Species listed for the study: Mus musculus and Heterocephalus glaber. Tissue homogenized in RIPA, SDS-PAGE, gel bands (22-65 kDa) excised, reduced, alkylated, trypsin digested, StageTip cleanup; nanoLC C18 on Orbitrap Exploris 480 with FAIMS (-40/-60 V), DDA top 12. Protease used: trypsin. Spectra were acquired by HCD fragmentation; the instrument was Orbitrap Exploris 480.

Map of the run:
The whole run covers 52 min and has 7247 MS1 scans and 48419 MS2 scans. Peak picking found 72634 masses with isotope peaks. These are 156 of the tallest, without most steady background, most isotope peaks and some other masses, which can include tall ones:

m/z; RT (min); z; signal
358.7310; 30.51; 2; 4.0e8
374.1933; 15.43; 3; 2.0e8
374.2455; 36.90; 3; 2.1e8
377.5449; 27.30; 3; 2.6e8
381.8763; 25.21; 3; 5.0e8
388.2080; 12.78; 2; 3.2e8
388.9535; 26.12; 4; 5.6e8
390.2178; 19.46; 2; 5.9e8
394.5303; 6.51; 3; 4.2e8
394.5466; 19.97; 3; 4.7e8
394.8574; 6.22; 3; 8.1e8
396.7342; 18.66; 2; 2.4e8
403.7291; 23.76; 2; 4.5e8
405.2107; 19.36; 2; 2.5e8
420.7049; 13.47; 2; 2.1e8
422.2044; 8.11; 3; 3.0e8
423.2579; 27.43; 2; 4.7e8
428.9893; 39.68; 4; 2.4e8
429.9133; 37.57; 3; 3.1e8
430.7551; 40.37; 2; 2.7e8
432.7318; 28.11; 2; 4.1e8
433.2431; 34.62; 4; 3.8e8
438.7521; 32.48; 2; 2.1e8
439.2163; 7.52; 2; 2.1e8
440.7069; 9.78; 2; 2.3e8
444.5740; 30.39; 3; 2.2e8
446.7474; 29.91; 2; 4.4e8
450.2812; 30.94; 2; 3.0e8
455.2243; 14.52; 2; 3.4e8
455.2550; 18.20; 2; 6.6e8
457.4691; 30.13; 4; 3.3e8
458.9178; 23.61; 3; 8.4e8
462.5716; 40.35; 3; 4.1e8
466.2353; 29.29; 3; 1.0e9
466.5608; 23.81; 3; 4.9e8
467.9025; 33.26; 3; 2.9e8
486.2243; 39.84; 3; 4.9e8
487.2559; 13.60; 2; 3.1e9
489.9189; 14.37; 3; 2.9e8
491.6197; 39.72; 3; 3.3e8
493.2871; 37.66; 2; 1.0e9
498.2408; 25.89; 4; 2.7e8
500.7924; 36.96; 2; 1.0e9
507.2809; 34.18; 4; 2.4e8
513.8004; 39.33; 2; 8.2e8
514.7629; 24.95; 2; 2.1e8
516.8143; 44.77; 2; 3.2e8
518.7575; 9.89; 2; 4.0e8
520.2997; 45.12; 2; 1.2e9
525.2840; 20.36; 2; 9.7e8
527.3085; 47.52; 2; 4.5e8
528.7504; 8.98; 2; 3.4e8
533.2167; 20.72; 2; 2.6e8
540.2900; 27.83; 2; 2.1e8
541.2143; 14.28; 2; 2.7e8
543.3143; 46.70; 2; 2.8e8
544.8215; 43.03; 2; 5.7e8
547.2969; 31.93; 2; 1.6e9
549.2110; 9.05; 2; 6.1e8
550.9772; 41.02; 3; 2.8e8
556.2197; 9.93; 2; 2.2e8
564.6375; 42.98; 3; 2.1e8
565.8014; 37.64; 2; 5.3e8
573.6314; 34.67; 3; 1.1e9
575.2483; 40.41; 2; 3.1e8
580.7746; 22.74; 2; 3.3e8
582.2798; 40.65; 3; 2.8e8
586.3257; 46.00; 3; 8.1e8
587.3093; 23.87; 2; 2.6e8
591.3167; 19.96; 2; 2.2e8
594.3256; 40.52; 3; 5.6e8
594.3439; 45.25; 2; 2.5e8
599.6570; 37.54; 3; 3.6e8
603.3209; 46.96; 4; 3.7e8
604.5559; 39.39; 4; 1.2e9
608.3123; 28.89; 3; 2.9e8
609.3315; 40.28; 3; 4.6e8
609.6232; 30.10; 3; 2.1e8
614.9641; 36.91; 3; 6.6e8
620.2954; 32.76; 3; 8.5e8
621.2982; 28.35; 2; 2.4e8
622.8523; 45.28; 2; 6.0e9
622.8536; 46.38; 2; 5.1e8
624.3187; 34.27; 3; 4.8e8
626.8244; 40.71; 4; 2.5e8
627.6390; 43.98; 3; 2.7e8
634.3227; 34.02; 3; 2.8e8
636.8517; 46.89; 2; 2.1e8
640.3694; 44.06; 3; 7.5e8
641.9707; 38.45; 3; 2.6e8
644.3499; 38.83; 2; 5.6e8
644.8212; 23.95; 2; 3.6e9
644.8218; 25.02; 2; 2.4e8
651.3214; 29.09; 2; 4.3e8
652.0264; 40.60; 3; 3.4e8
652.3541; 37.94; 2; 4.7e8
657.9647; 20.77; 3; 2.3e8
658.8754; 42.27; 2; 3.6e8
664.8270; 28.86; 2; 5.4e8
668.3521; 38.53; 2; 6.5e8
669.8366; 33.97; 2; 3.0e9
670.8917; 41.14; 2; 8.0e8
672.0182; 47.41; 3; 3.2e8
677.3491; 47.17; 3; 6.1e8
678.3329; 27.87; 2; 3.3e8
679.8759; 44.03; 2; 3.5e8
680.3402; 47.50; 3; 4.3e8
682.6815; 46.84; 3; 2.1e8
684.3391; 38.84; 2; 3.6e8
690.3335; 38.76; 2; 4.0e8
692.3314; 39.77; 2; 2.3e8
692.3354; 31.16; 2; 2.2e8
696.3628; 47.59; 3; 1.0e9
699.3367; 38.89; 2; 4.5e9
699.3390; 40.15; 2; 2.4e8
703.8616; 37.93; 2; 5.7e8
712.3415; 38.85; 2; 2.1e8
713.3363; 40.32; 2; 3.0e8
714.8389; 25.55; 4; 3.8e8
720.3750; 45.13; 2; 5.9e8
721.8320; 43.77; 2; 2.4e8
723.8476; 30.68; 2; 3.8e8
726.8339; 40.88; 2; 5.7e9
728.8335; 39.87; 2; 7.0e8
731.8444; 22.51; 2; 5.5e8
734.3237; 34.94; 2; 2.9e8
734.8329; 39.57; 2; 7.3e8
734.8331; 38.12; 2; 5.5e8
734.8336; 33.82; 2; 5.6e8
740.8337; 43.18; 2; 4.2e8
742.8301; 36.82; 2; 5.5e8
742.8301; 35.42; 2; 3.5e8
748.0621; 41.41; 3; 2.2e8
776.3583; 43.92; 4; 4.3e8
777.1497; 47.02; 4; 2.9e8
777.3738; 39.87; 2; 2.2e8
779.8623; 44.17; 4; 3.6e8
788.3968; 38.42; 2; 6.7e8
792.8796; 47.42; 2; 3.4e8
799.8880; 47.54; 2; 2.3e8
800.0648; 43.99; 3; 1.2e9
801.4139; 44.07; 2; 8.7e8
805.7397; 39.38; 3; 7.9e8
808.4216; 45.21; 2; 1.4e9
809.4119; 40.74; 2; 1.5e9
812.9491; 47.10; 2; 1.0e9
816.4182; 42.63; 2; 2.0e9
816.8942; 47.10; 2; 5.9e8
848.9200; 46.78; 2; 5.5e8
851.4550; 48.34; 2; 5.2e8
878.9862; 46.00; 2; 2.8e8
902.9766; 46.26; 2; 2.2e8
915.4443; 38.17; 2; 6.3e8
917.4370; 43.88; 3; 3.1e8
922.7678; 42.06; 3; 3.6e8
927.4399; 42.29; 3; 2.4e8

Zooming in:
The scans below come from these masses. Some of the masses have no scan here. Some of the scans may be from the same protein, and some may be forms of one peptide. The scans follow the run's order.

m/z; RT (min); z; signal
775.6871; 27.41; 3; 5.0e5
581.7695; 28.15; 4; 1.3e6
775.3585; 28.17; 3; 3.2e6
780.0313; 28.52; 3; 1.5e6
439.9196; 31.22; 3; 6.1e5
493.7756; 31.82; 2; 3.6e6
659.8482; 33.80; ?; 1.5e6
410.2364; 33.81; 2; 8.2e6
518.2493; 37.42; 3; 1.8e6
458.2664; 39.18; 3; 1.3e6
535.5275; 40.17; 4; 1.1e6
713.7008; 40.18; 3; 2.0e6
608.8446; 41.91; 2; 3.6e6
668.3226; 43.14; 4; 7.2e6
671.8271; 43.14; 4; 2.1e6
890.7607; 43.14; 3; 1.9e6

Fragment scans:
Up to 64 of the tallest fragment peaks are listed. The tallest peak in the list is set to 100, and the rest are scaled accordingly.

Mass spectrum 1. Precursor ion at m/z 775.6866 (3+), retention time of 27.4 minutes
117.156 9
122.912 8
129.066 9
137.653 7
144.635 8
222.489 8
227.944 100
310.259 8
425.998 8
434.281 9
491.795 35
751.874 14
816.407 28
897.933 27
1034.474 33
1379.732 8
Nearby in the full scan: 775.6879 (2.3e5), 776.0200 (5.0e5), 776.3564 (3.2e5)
ID: EQSGEYEC(+57.02)SASN(+0.98)DVAAPVVRR [90%]
Annotation: y8^2 = 434.281; y9^2 = 491.795; y14^2 = 751.874; y15^2 = 816.407; y16^2 = 897.933; y19^2 = 1034.474

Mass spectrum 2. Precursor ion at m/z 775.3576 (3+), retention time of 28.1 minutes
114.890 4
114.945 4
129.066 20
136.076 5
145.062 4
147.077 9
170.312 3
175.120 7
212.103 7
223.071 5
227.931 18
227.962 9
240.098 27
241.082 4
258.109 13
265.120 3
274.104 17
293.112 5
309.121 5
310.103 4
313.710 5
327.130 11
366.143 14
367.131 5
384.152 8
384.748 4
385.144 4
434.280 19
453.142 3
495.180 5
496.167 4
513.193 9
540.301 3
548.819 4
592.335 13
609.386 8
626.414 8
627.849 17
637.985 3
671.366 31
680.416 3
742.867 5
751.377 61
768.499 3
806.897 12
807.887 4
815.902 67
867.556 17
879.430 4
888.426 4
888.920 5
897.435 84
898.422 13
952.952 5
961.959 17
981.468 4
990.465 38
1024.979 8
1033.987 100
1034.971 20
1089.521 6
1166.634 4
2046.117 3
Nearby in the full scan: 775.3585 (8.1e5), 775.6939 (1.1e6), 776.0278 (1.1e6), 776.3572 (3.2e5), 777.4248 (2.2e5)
Against scan 1, this peptide measures about 0.99 Da lighter. Recurring here: scan 1's y8^2. Moved by the same mass, divided by the ion's charge: scan 1's y14^2 to 751.377, y15^2 to 815.902, y16^2 to 897.435, y19^2 to 1033.987.
ID: EQSGEYEC(+57.02)SASNDVAAPVVRR [99%]
Annotation: imm(Y) = 136.076; int SG = 145.062; y1 = 175.120; b2-H2O = 240.098; b2-NH3 = 241.082; b2 = 258.109; int EY-CO = 265.120; int SGE = 274.104; int EY = 293.112; y5^2 = 313.710; b3-H2O = 327.130; b4-H2O = 384.152; y7^2 = 384.748; y8^2 = 434.280; b5-H2O = 513.193; y10-NH3^2 = 540.301; y10^2 = 548.819; y11^2 = 592.335; y5-NH3 = 609.386; y5 = 626.414; y12^2 = 627.849; y13^2 = 671.366; y6-NH3 = 680.416; y14-NH3^2 = 742.867; y14^2 = 751.377; y7 = 768.499; y15-H2O^2 = 806.897; y15^2 = 815.902; y8 = 867.556; y16-H2O^2 = 888.426; y16-NH3^2 = 888.920; y16^2 = 897.435; y17-H2O^2 = 952.952; y17^2 = 961.959; y18-H2O^2 = 981.468; y18^2 = 990.465; y19-H2O^2 = 1024.979; y19^2 = 1033.987; y11-NH3 = 1166.634

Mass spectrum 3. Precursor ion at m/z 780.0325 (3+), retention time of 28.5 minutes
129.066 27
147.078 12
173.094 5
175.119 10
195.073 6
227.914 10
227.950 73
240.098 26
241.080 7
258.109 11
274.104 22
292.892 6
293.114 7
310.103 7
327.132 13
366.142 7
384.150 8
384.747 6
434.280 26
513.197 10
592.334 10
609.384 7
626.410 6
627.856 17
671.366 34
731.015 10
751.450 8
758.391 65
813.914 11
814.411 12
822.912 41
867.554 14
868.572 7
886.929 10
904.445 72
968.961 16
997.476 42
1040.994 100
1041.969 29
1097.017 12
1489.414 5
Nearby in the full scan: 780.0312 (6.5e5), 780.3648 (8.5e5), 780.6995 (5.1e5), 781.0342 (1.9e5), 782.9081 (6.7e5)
Compared with scan 2, the neutral mass is about 14.02 Da heavier. Recurring here: scan 2's y1, y5, y7^2, y8, y8^2, y11^2, y12^2 and y13^2. Shifted by that mass, divided by the ion's charge: that scan's y14^2 to 758.391, y15^2 to 822.912, y16^2 to 904.445, y17^2 to 968.961, y18^2 to 997.476.
ID: EQSGEYEC(+71.04)SASNDVAAPVVRR [90%]
Annotation: y1 = 175.119; b2-H2O = 240.098; b2-NH3 = 241.080; b2 = 258.109; int SGE = 274.104; int EY = 293.114; b3-H2O = 327.132; b4-H2O = 384.150; y7^2 = 384.747; y8^2 = 434.280; b5-H2O = 513.197; y11^2 = 592.334; y5-NH3 = 609.384; y5 = 626.410; y12^2 = 627.856; y13^2 = 671.366; y14^2 = 758.391; y15-H2O^2 = 813.914; y15-H2O^2 13C = 814.411; y15^2 = 822.912; y8 = 867.554; y16^2 = 904.445; y17^2 = 968.961; y18^2 = 997.476; y19^2 = 1040.994

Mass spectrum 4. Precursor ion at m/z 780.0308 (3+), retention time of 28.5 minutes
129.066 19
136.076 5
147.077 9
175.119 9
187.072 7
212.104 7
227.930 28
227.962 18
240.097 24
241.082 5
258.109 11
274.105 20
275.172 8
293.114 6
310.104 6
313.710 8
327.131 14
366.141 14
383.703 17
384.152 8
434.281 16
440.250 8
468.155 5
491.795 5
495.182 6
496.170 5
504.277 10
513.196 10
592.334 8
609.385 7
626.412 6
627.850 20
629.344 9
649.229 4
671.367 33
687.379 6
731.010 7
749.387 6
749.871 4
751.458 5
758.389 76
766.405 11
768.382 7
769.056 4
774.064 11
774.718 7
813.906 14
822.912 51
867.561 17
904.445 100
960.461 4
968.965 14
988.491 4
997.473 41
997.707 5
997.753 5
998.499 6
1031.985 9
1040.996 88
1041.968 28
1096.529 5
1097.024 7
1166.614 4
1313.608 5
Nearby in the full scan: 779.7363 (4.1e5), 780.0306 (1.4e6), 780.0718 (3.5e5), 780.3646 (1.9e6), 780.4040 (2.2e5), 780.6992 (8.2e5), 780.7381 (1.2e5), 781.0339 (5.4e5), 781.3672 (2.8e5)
The same precursor as scan 3 and at about the same time. The peaks in common include that scan's y12^2, y13^2, y14^2, y15^2, y16^2, y17^2, y18^2 and y19^2.
ID: EQSGEYEC(+71.04)SASNDVAAPVVRR [90%]
Annotation: imm(Y) = 136.076; y1 = 175.119; int GE = 187.072; b2-H2O = 240.097; b2-NH3 = 241.082; b2 = 258.109; int SGE = 274.105; int EY = 293.114; y5^2 = 313.710; b3-H2O = 327.131; b4-H2O = 384.152; y8^2 = 434.281; y9^2 = 491.795; b5-H2O = 513.196; y11^2 = 592.334; y5-NH3 = 609.385; y5 = 626.412; y12^2 = 627.850; y13^2 = 671.367; y14-H2O^2 = 749.387; y14-NH3^2 = 749.871; y7-NH3 = 751.458; y14^2 = 758.389; y15-H2O^2 = 813.906; y15^2 = 822.912; y8 = 867.561; y16^2 = 904.445; y17-NH3^2 = 960.461; y17^2 = 968.965; y18^2 = 997.473; y19-H2O^2 = 1031.985; y19^2 = 1040.996

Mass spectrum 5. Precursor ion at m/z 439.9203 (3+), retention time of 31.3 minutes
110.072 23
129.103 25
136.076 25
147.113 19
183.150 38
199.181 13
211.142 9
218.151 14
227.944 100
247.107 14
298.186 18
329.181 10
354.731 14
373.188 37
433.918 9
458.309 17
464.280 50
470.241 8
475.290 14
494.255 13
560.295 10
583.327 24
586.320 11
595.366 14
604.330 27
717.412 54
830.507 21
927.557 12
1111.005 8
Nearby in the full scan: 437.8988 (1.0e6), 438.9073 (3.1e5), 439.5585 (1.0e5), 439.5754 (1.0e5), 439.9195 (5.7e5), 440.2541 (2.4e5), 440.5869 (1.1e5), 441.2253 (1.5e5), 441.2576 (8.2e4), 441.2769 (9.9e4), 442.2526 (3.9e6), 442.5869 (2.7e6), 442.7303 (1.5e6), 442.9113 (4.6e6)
ID: QYVPIIEKEAK [99%]
Annotation: y1-H2O = 129.103; imm(Y) = 136.076; y1 = 147.113; y2 = 218.151; y3-H2O = 329.181; b3-H2O = 373.188; precursor-H2O^3 = 433.918; y8^2 = 464.280; b4-H2O = 470.241; y4 = 475.290; b5-H2O = 583.327; b10^2 = 586.320; y5 = 604.330; y6 = 717.412; y7 = 830.507; y8 = 927.557

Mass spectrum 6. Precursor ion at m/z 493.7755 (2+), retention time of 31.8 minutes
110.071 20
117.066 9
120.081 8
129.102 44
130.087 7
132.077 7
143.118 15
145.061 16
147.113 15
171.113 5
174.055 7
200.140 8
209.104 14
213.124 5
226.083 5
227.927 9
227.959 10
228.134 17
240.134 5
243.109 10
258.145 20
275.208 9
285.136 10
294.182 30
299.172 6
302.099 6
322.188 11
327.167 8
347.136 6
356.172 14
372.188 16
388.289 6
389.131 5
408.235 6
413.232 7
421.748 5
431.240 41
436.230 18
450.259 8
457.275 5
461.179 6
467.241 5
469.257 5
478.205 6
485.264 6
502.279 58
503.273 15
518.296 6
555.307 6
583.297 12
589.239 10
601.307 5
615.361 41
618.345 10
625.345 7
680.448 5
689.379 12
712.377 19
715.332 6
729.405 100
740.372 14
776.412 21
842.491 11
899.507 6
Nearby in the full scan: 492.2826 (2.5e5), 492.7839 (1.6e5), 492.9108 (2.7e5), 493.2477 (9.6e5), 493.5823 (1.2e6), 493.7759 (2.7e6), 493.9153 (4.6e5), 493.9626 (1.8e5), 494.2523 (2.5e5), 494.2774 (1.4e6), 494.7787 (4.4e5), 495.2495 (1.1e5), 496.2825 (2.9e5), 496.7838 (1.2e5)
ID: SGLNIAHFK [99%]
Annotation: imm(H) = 110.071; a2 = 117.066; imm(F) = 120.081; y1-H2O = 129.102; y1-NH3 = 130.087; int GL-CO = 143.118; b2 = 145.061; y1 = 147.113; int GL = 171.113; int LN-CO = 200.140; int AH = 209.104; int LN = 228.134; b3-H2O = 240.134; b3 = 258.145; int HF = 285.136; y2 = 294.182; int NIA = 299.172; int IAH = 322.188; int AHF = 356.172; b4 = 372.188; y7-NH3^2 = 413.232; y7^2 = 421.748; y3 = 431.240; int NIAH = 436.230; y8^2 = 450.259; int IAHF = 469.257; y4 = 502.279; y5 = 615.361; y6-NH3 = 712.377; y6 = 729.405; y7 = 842.491; y8 = 899.507

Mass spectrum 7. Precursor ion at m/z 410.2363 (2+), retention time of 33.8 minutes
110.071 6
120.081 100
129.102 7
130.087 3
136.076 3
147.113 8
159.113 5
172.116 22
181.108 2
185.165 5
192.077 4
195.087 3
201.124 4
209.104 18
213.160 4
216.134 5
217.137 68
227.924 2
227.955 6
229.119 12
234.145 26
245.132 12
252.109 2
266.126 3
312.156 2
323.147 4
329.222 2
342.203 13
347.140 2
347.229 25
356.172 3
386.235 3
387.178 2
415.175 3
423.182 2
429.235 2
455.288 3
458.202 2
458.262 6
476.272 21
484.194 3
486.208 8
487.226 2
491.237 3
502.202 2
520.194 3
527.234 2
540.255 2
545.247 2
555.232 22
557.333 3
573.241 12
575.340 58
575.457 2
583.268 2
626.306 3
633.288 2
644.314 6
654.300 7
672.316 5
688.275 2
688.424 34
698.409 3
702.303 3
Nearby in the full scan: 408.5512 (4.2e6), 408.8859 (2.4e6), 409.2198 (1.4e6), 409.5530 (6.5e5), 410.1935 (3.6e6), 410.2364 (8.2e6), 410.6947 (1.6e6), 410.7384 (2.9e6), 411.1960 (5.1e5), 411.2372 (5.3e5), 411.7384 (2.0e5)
ID: MLVELSK [95%]
Annotation: y1-H2O = 129.102; y1-NH3 = 130.087; y1 = 147.113; int LV-CO = 185.165; int LS = 201.124; int LV = 213.160; y2-H2O = 216.134; a2 = 217.137; int VE = 229.119; y2 = 234.145; b2 = 245.132; y3-H2O = 329.222; int LVE = 342.203; y3 = 347.229; int VELS = 429.235; int LVEL = 455.288; y4-H2O = 458.262; y4 = 476.272; y5-H2O = 557.333; y5 = 575.340; y6 = 688.424

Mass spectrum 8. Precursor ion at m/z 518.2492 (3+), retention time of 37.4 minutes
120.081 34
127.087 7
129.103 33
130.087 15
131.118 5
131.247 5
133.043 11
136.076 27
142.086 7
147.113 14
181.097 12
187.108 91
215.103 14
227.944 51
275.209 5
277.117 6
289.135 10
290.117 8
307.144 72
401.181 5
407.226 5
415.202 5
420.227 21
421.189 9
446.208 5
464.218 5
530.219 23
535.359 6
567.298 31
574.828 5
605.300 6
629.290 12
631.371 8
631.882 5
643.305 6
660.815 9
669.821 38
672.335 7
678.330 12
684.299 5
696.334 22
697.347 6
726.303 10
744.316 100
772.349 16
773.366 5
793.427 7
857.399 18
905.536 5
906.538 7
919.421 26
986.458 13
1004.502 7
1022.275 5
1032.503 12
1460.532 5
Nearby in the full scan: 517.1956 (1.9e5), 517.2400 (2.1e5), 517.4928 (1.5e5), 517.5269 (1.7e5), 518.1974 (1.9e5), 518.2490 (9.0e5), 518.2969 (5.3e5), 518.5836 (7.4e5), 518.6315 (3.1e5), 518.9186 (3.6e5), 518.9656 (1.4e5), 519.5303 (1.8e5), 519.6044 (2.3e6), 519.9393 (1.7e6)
ID: DVEREDIEFIC(+57.02)K [99%]
Annotation: imm(F) = 120.081; y1-H2O = 129.103; y1-NH3 = 130.087; imm(C(cam)) = 133.043; y1 = 147.113; a2 = 187.108; b2 = 215.103; int EF = 277.117; y2-H2O = 289.135; y2-NH3 = 290.117; y2 = 307.144; int RED = 401.181; y3 = 420.227; int FIC(+57.02) = 421.189; int ERED = 530.219; y4 = 567.298; y9^2 = 605.300; b5 = 629.290; y10-H2O^2 = 660.815; y10^2 = 669.821; y5-H2O = 678.330; y5 = 696.334; b6-H2O = 726.303; b6 = 744.316; b7 = 857.399

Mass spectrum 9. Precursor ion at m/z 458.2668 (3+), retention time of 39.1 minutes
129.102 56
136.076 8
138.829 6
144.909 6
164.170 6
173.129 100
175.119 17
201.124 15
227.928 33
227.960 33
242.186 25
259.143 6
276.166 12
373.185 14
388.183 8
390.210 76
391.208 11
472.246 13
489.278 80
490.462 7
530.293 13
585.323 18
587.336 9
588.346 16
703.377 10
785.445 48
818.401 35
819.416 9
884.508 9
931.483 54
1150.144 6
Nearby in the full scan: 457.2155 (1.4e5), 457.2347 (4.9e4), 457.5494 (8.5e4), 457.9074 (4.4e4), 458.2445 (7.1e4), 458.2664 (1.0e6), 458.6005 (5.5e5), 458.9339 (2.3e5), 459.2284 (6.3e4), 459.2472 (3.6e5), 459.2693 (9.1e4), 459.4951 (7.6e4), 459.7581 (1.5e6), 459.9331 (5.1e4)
ID: SILKIDDVVNTR [99%]
Annotation: a2 = 173.129; y1 = 175.119; b2 = 201.124; int LK = 242.186; y2-NH3 = 259.143; y2 = 276.166; y3-NH3 = 373.185; y3 = 390.210; y4 = 489.278; y9^2 = 530.293; y5 = 588.346; y6 = 703.377; b7 = 785.445; y7 = 818.401; b8 = 884.508; y8 = 931.483

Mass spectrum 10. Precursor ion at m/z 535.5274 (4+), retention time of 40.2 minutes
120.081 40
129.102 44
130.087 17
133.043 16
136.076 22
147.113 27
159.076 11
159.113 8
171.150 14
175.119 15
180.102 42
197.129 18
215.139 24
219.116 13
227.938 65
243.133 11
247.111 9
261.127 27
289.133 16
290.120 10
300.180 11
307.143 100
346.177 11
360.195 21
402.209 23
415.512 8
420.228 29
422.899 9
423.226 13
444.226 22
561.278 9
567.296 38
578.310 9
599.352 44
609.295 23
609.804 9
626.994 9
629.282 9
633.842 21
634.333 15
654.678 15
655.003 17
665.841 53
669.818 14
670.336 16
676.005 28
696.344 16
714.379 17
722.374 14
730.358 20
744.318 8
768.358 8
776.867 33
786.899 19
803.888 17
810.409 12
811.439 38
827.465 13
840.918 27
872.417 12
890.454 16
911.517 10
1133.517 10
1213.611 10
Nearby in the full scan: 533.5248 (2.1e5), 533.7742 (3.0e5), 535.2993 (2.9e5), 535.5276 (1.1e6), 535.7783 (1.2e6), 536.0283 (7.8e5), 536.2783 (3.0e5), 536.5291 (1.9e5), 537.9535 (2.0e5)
Relative to scan 8, the neutral mass is about 586.35 Da heavier. Shared peaks include that scan's y1, y2, y3, y4, y5 and y10^2.
ID: IM(+15.99)VVKDVEREDIEFIC(+57.02)K [99%]
Annotation: imm(F) = 120.081; y1-H2O = 129.102; y1-NH3 = 130.087; imm(C(cam)) = 133.043; y1 = 147.113; b2-CH4SO = 197.129; int IE-CO = 215.139; int M(+15.99)V-CO = 219.116; int IE = 243.133; int M(+15.99)V = 247.111; b2 = 261.127; y2-H2O = 289.133; y2-NH3 = 290.120; y2 = 307.143; int M(+15.99)VV = 346.177; b3 = 360.195; y3 = 420.228; b11^3 = 444.226; y4 = 567.296; y15^3 = 626.994; b11^2 = 665.841; y10^2 = 669.818; y16^3 = 676.005; y5 = 696.344; b12^2 = 722.374; y12-NH3^2 = 768.358; y12^2 = 776.867; b13^2 = 786.899; y13^2 = 840.918; y14^2 = 890.454

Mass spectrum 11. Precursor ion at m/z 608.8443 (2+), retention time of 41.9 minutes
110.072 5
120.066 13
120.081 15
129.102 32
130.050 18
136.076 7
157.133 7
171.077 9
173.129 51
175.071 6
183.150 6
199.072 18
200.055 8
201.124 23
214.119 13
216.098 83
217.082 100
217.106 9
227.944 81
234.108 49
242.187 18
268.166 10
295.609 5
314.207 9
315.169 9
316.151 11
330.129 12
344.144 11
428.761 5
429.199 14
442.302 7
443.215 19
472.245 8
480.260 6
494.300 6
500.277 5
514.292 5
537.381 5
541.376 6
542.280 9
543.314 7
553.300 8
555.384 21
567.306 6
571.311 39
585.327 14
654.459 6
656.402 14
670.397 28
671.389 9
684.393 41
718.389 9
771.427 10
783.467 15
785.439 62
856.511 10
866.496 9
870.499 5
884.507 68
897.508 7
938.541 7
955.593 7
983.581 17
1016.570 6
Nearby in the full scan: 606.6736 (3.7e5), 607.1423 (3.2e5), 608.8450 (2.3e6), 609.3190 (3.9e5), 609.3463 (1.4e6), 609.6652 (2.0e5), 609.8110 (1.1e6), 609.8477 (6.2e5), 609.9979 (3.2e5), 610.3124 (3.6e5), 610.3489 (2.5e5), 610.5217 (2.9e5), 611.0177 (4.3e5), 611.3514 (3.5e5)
Against scan 9, this peptide measures about 156.10 Da lighter. The peaks in common include scan 9's b2, b7 and b8. Shifted by that mass: scan 9's y2 to 120.066 (y1 here), y3 to 234.108 (y2 here).
ID: SILKIDDVVNT [99%]
Annotation: y1 = 120.066; a2 = 173.129; b2 = 201.124; int VN = 214.119; y2-H2O = 216.098; y2-NH3 = 217.082; y2 = 234.108; int LK = 242.187; b3 = 314.207; y3-H2O = 315.169; y3-NH3 = 316.151; int DDV = 330.129; int IDD = 344.144; int DDVV = 429.199; b4 = 442.302; int IDDV = 443.215; y9-NH3^2 = 500.277; b5-H2O = 537.381; b5 = 555.384; b7 = 785.439; a8 = 856.511; b8-H2O = 866.496; b8 = 884.507; b9 = 983.581; y9 = 1016.570

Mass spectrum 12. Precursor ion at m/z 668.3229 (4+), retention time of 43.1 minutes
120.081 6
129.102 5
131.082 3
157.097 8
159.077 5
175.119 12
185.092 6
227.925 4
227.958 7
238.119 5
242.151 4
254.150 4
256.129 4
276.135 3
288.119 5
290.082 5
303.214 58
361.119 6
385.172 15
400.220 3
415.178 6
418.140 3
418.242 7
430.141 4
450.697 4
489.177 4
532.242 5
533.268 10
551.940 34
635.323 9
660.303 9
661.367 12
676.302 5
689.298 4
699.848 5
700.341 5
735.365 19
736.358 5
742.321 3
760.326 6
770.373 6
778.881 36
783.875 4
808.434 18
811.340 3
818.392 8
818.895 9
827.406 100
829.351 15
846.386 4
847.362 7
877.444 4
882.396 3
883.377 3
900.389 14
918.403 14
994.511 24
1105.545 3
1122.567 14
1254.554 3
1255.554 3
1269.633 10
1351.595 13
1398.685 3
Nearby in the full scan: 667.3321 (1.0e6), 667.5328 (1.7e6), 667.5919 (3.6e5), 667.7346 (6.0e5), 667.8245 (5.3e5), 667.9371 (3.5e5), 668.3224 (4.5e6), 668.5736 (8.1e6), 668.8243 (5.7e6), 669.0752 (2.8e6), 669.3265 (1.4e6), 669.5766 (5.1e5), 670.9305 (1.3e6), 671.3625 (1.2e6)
ID: GTLQC(+57.02)EASAVPSAEFQWFKDDKR [99%]
Annotation: imm(F) = 120.081; a2 = 131.082; int PS-CO = 157.097; b2 = 159.077; y1 = 175.119; int PS = 185.092; int PSA-H2O = 238.119; int LQ = 242.151; b3-H2O = 254.150; int PSA = 256.129; int FQ = 276.135; int EAS = 288.119; int C(+57.02)E = 290.082; y2 = 303.214; int C(+57.02)EA = 361.119; int PSAE = 385.172; b4 = 400.220; int QC(+57.02)E = 418.140; y3 = 418.242; int QC(+57.02)EA = 489.177; int PSAEF = 532.242; y4 = 533.268; y13^3 = 551.940; y9^2 = 635.323; int PSAEFQ = 660.303; y5 = 661.367; b6 = 689.298; y10^2 = 699.848; y11^2 = 735.365; b7-H2O = 742.321; b7 = 760.326; y12-NH3^2 = 770.373; y12^2 = 778.881; y6 = 808.434; y13-NH3^2 = 818.895; y13^2 = 827.406; b8-H2O = 829.351; b8 = 847.362; b9-H2O = 900.389; b9 = 918.403; y7 = 994.511; y8-NH3 = 1105.545; y8 = 1122.567; b13-NH3 = 1255.554; y9 = 1269.633; y10 = 1398.685

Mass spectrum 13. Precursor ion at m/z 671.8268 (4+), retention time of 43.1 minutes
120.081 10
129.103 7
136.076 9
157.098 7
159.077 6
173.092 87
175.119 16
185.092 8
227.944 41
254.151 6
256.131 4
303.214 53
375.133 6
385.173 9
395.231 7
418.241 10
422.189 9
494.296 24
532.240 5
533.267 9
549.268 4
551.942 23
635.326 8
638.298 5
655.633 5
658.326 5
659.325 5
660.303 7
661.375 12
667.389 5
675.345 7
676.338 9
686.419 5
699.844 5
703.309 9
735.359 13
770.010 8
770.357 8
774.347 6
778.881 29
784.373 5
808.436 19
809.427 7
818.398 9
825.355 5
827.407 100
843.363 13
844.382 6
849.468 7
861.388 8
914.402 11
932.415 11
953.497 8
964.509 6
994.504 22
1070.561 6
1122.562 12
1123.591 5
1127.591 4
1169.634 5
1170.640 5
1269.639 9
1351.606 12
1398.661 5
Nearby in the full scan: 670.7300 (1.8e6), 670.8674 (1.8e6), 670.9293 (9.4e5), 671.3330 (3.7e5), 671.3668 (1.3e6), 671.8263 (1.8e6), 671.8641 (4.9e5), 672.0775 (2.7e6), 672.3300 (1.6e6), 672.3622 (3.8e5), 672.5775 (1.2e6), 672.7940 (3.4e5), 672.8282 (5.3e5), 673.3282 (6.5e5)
Relative to scan 12, this peptide measures about 14.02 Da heavier. The peaks in common include scan 12's y8, y9, y9^2, y10^2, y11^2, y12^2, y13^2 and y13^3. Moved by the same mass: that scan's b6 to 703.309, b7 to 774.347, b8 to 861.388, b9 to 932.415.
ID: GTLQC(+71.04)EASAVPSAEFQWFKDDKR [70%] or anything else [30%]
Annotation: imm(F) = 120.081; int PS-CO = 157.098; b2 = 159.077; y1 = 175.119; int PS = 185.092; b3-H2O = 254.151; int PSA = 256.131; y2 = 303.214; int C(+71.04)EA = 375.133; int PSAE = 385.173; y3 = 418.241; int PSAEF = 532.240; y4 = 533.267; y13^3 = 551.942; y9^2 = 635.326; int PSAEFQ = 660.303; y10^2 = 699.844; b6 = 703.309; y11^2 = 735.359; y12-NH3^2 = 770.357; b7 = 774.347; y12^2 = 778.881; y6 = 808.436; y13-H2O^2 = 818.398; y13^2 = 827.407; b8-H2O = 843.363; b8 = 861.388; b9-H2O = 914.402; b9 = 932.415; y7 = 994.504; y8 = 1122.562; y9 = 1269.639

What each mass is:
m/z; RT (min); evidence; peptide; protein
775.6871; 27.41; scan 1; EQSGEYEC(+57.02)SASN(+0.98)DVAAPVVRR; Ntm
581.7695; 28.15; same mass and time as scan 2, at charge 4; EQSGEYEC(+57.02)SASNDVAAPVVRR; Ntm
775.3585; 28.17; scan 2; EQSGEYEC(+57.02)SASNDVAAPVVRR; Ntm
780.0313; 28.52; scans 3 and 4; EQSGEYEC(+71.04)SASNDVAAPVVRR; Ntm
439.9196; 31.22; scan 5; QYVPIIEKEAK; Cyp51a1
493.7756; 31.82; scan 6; SGLNIAHFK; Cyp51a1
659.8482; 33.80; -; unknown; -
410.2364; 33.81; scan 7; MLVELSK; Cct4
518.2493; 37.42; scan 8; DVEREDIEFIC(+57.02)K; Cct4
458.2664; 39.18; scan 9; SILKIDDVVNTR; Cct4
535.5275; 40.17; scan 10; IM(+15.99)VVKDVEREDIEFIC(+57.02)K; Cct4
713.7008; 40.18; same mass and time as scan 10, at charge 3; IM(+15.99)VVKDVEREDIEFIC(+57.02)K; Cct4
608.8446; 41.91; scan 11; SILKIDDVVNT; Cct4
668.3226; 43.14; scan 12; GTLQC(+57.02)EASAVPSAEFQWFKDDKR; Ntm
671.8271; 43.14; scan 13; GTLQC(+71.04)EASAVPSAEFQWFKDDKR (uncertain); Ntm, if the peptide is right
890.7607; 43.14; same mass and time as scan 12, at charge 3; GTLQC(+57.02)EASAVPSAEFQWFKDDKR; Ntm

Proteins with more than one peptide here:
- Scans 1, 2, 3, 4 and 12: 2 peptides of Neurotrimin (Ntm, Q99PJ0, Mus musculus). These scans cover residues 194-214 and 239-261 of its 344 residues. Scan 13 may belong here too.
- Scans 5 and 6: 2 peptides of Lanosterol 14-alpha demethylase (Cyp51a1, Q8K0C4, Mus musculus). These scans cover residues 161-180 of its 503 residues.
- Scans 7, 8, 9, 10 and 11: 5 peptides of T-complex protein 1 subunit delta (Cct4, P80315, Mus musculus). These scans cover residues 90-96, 322-338 and 528-539 of its 539 residues.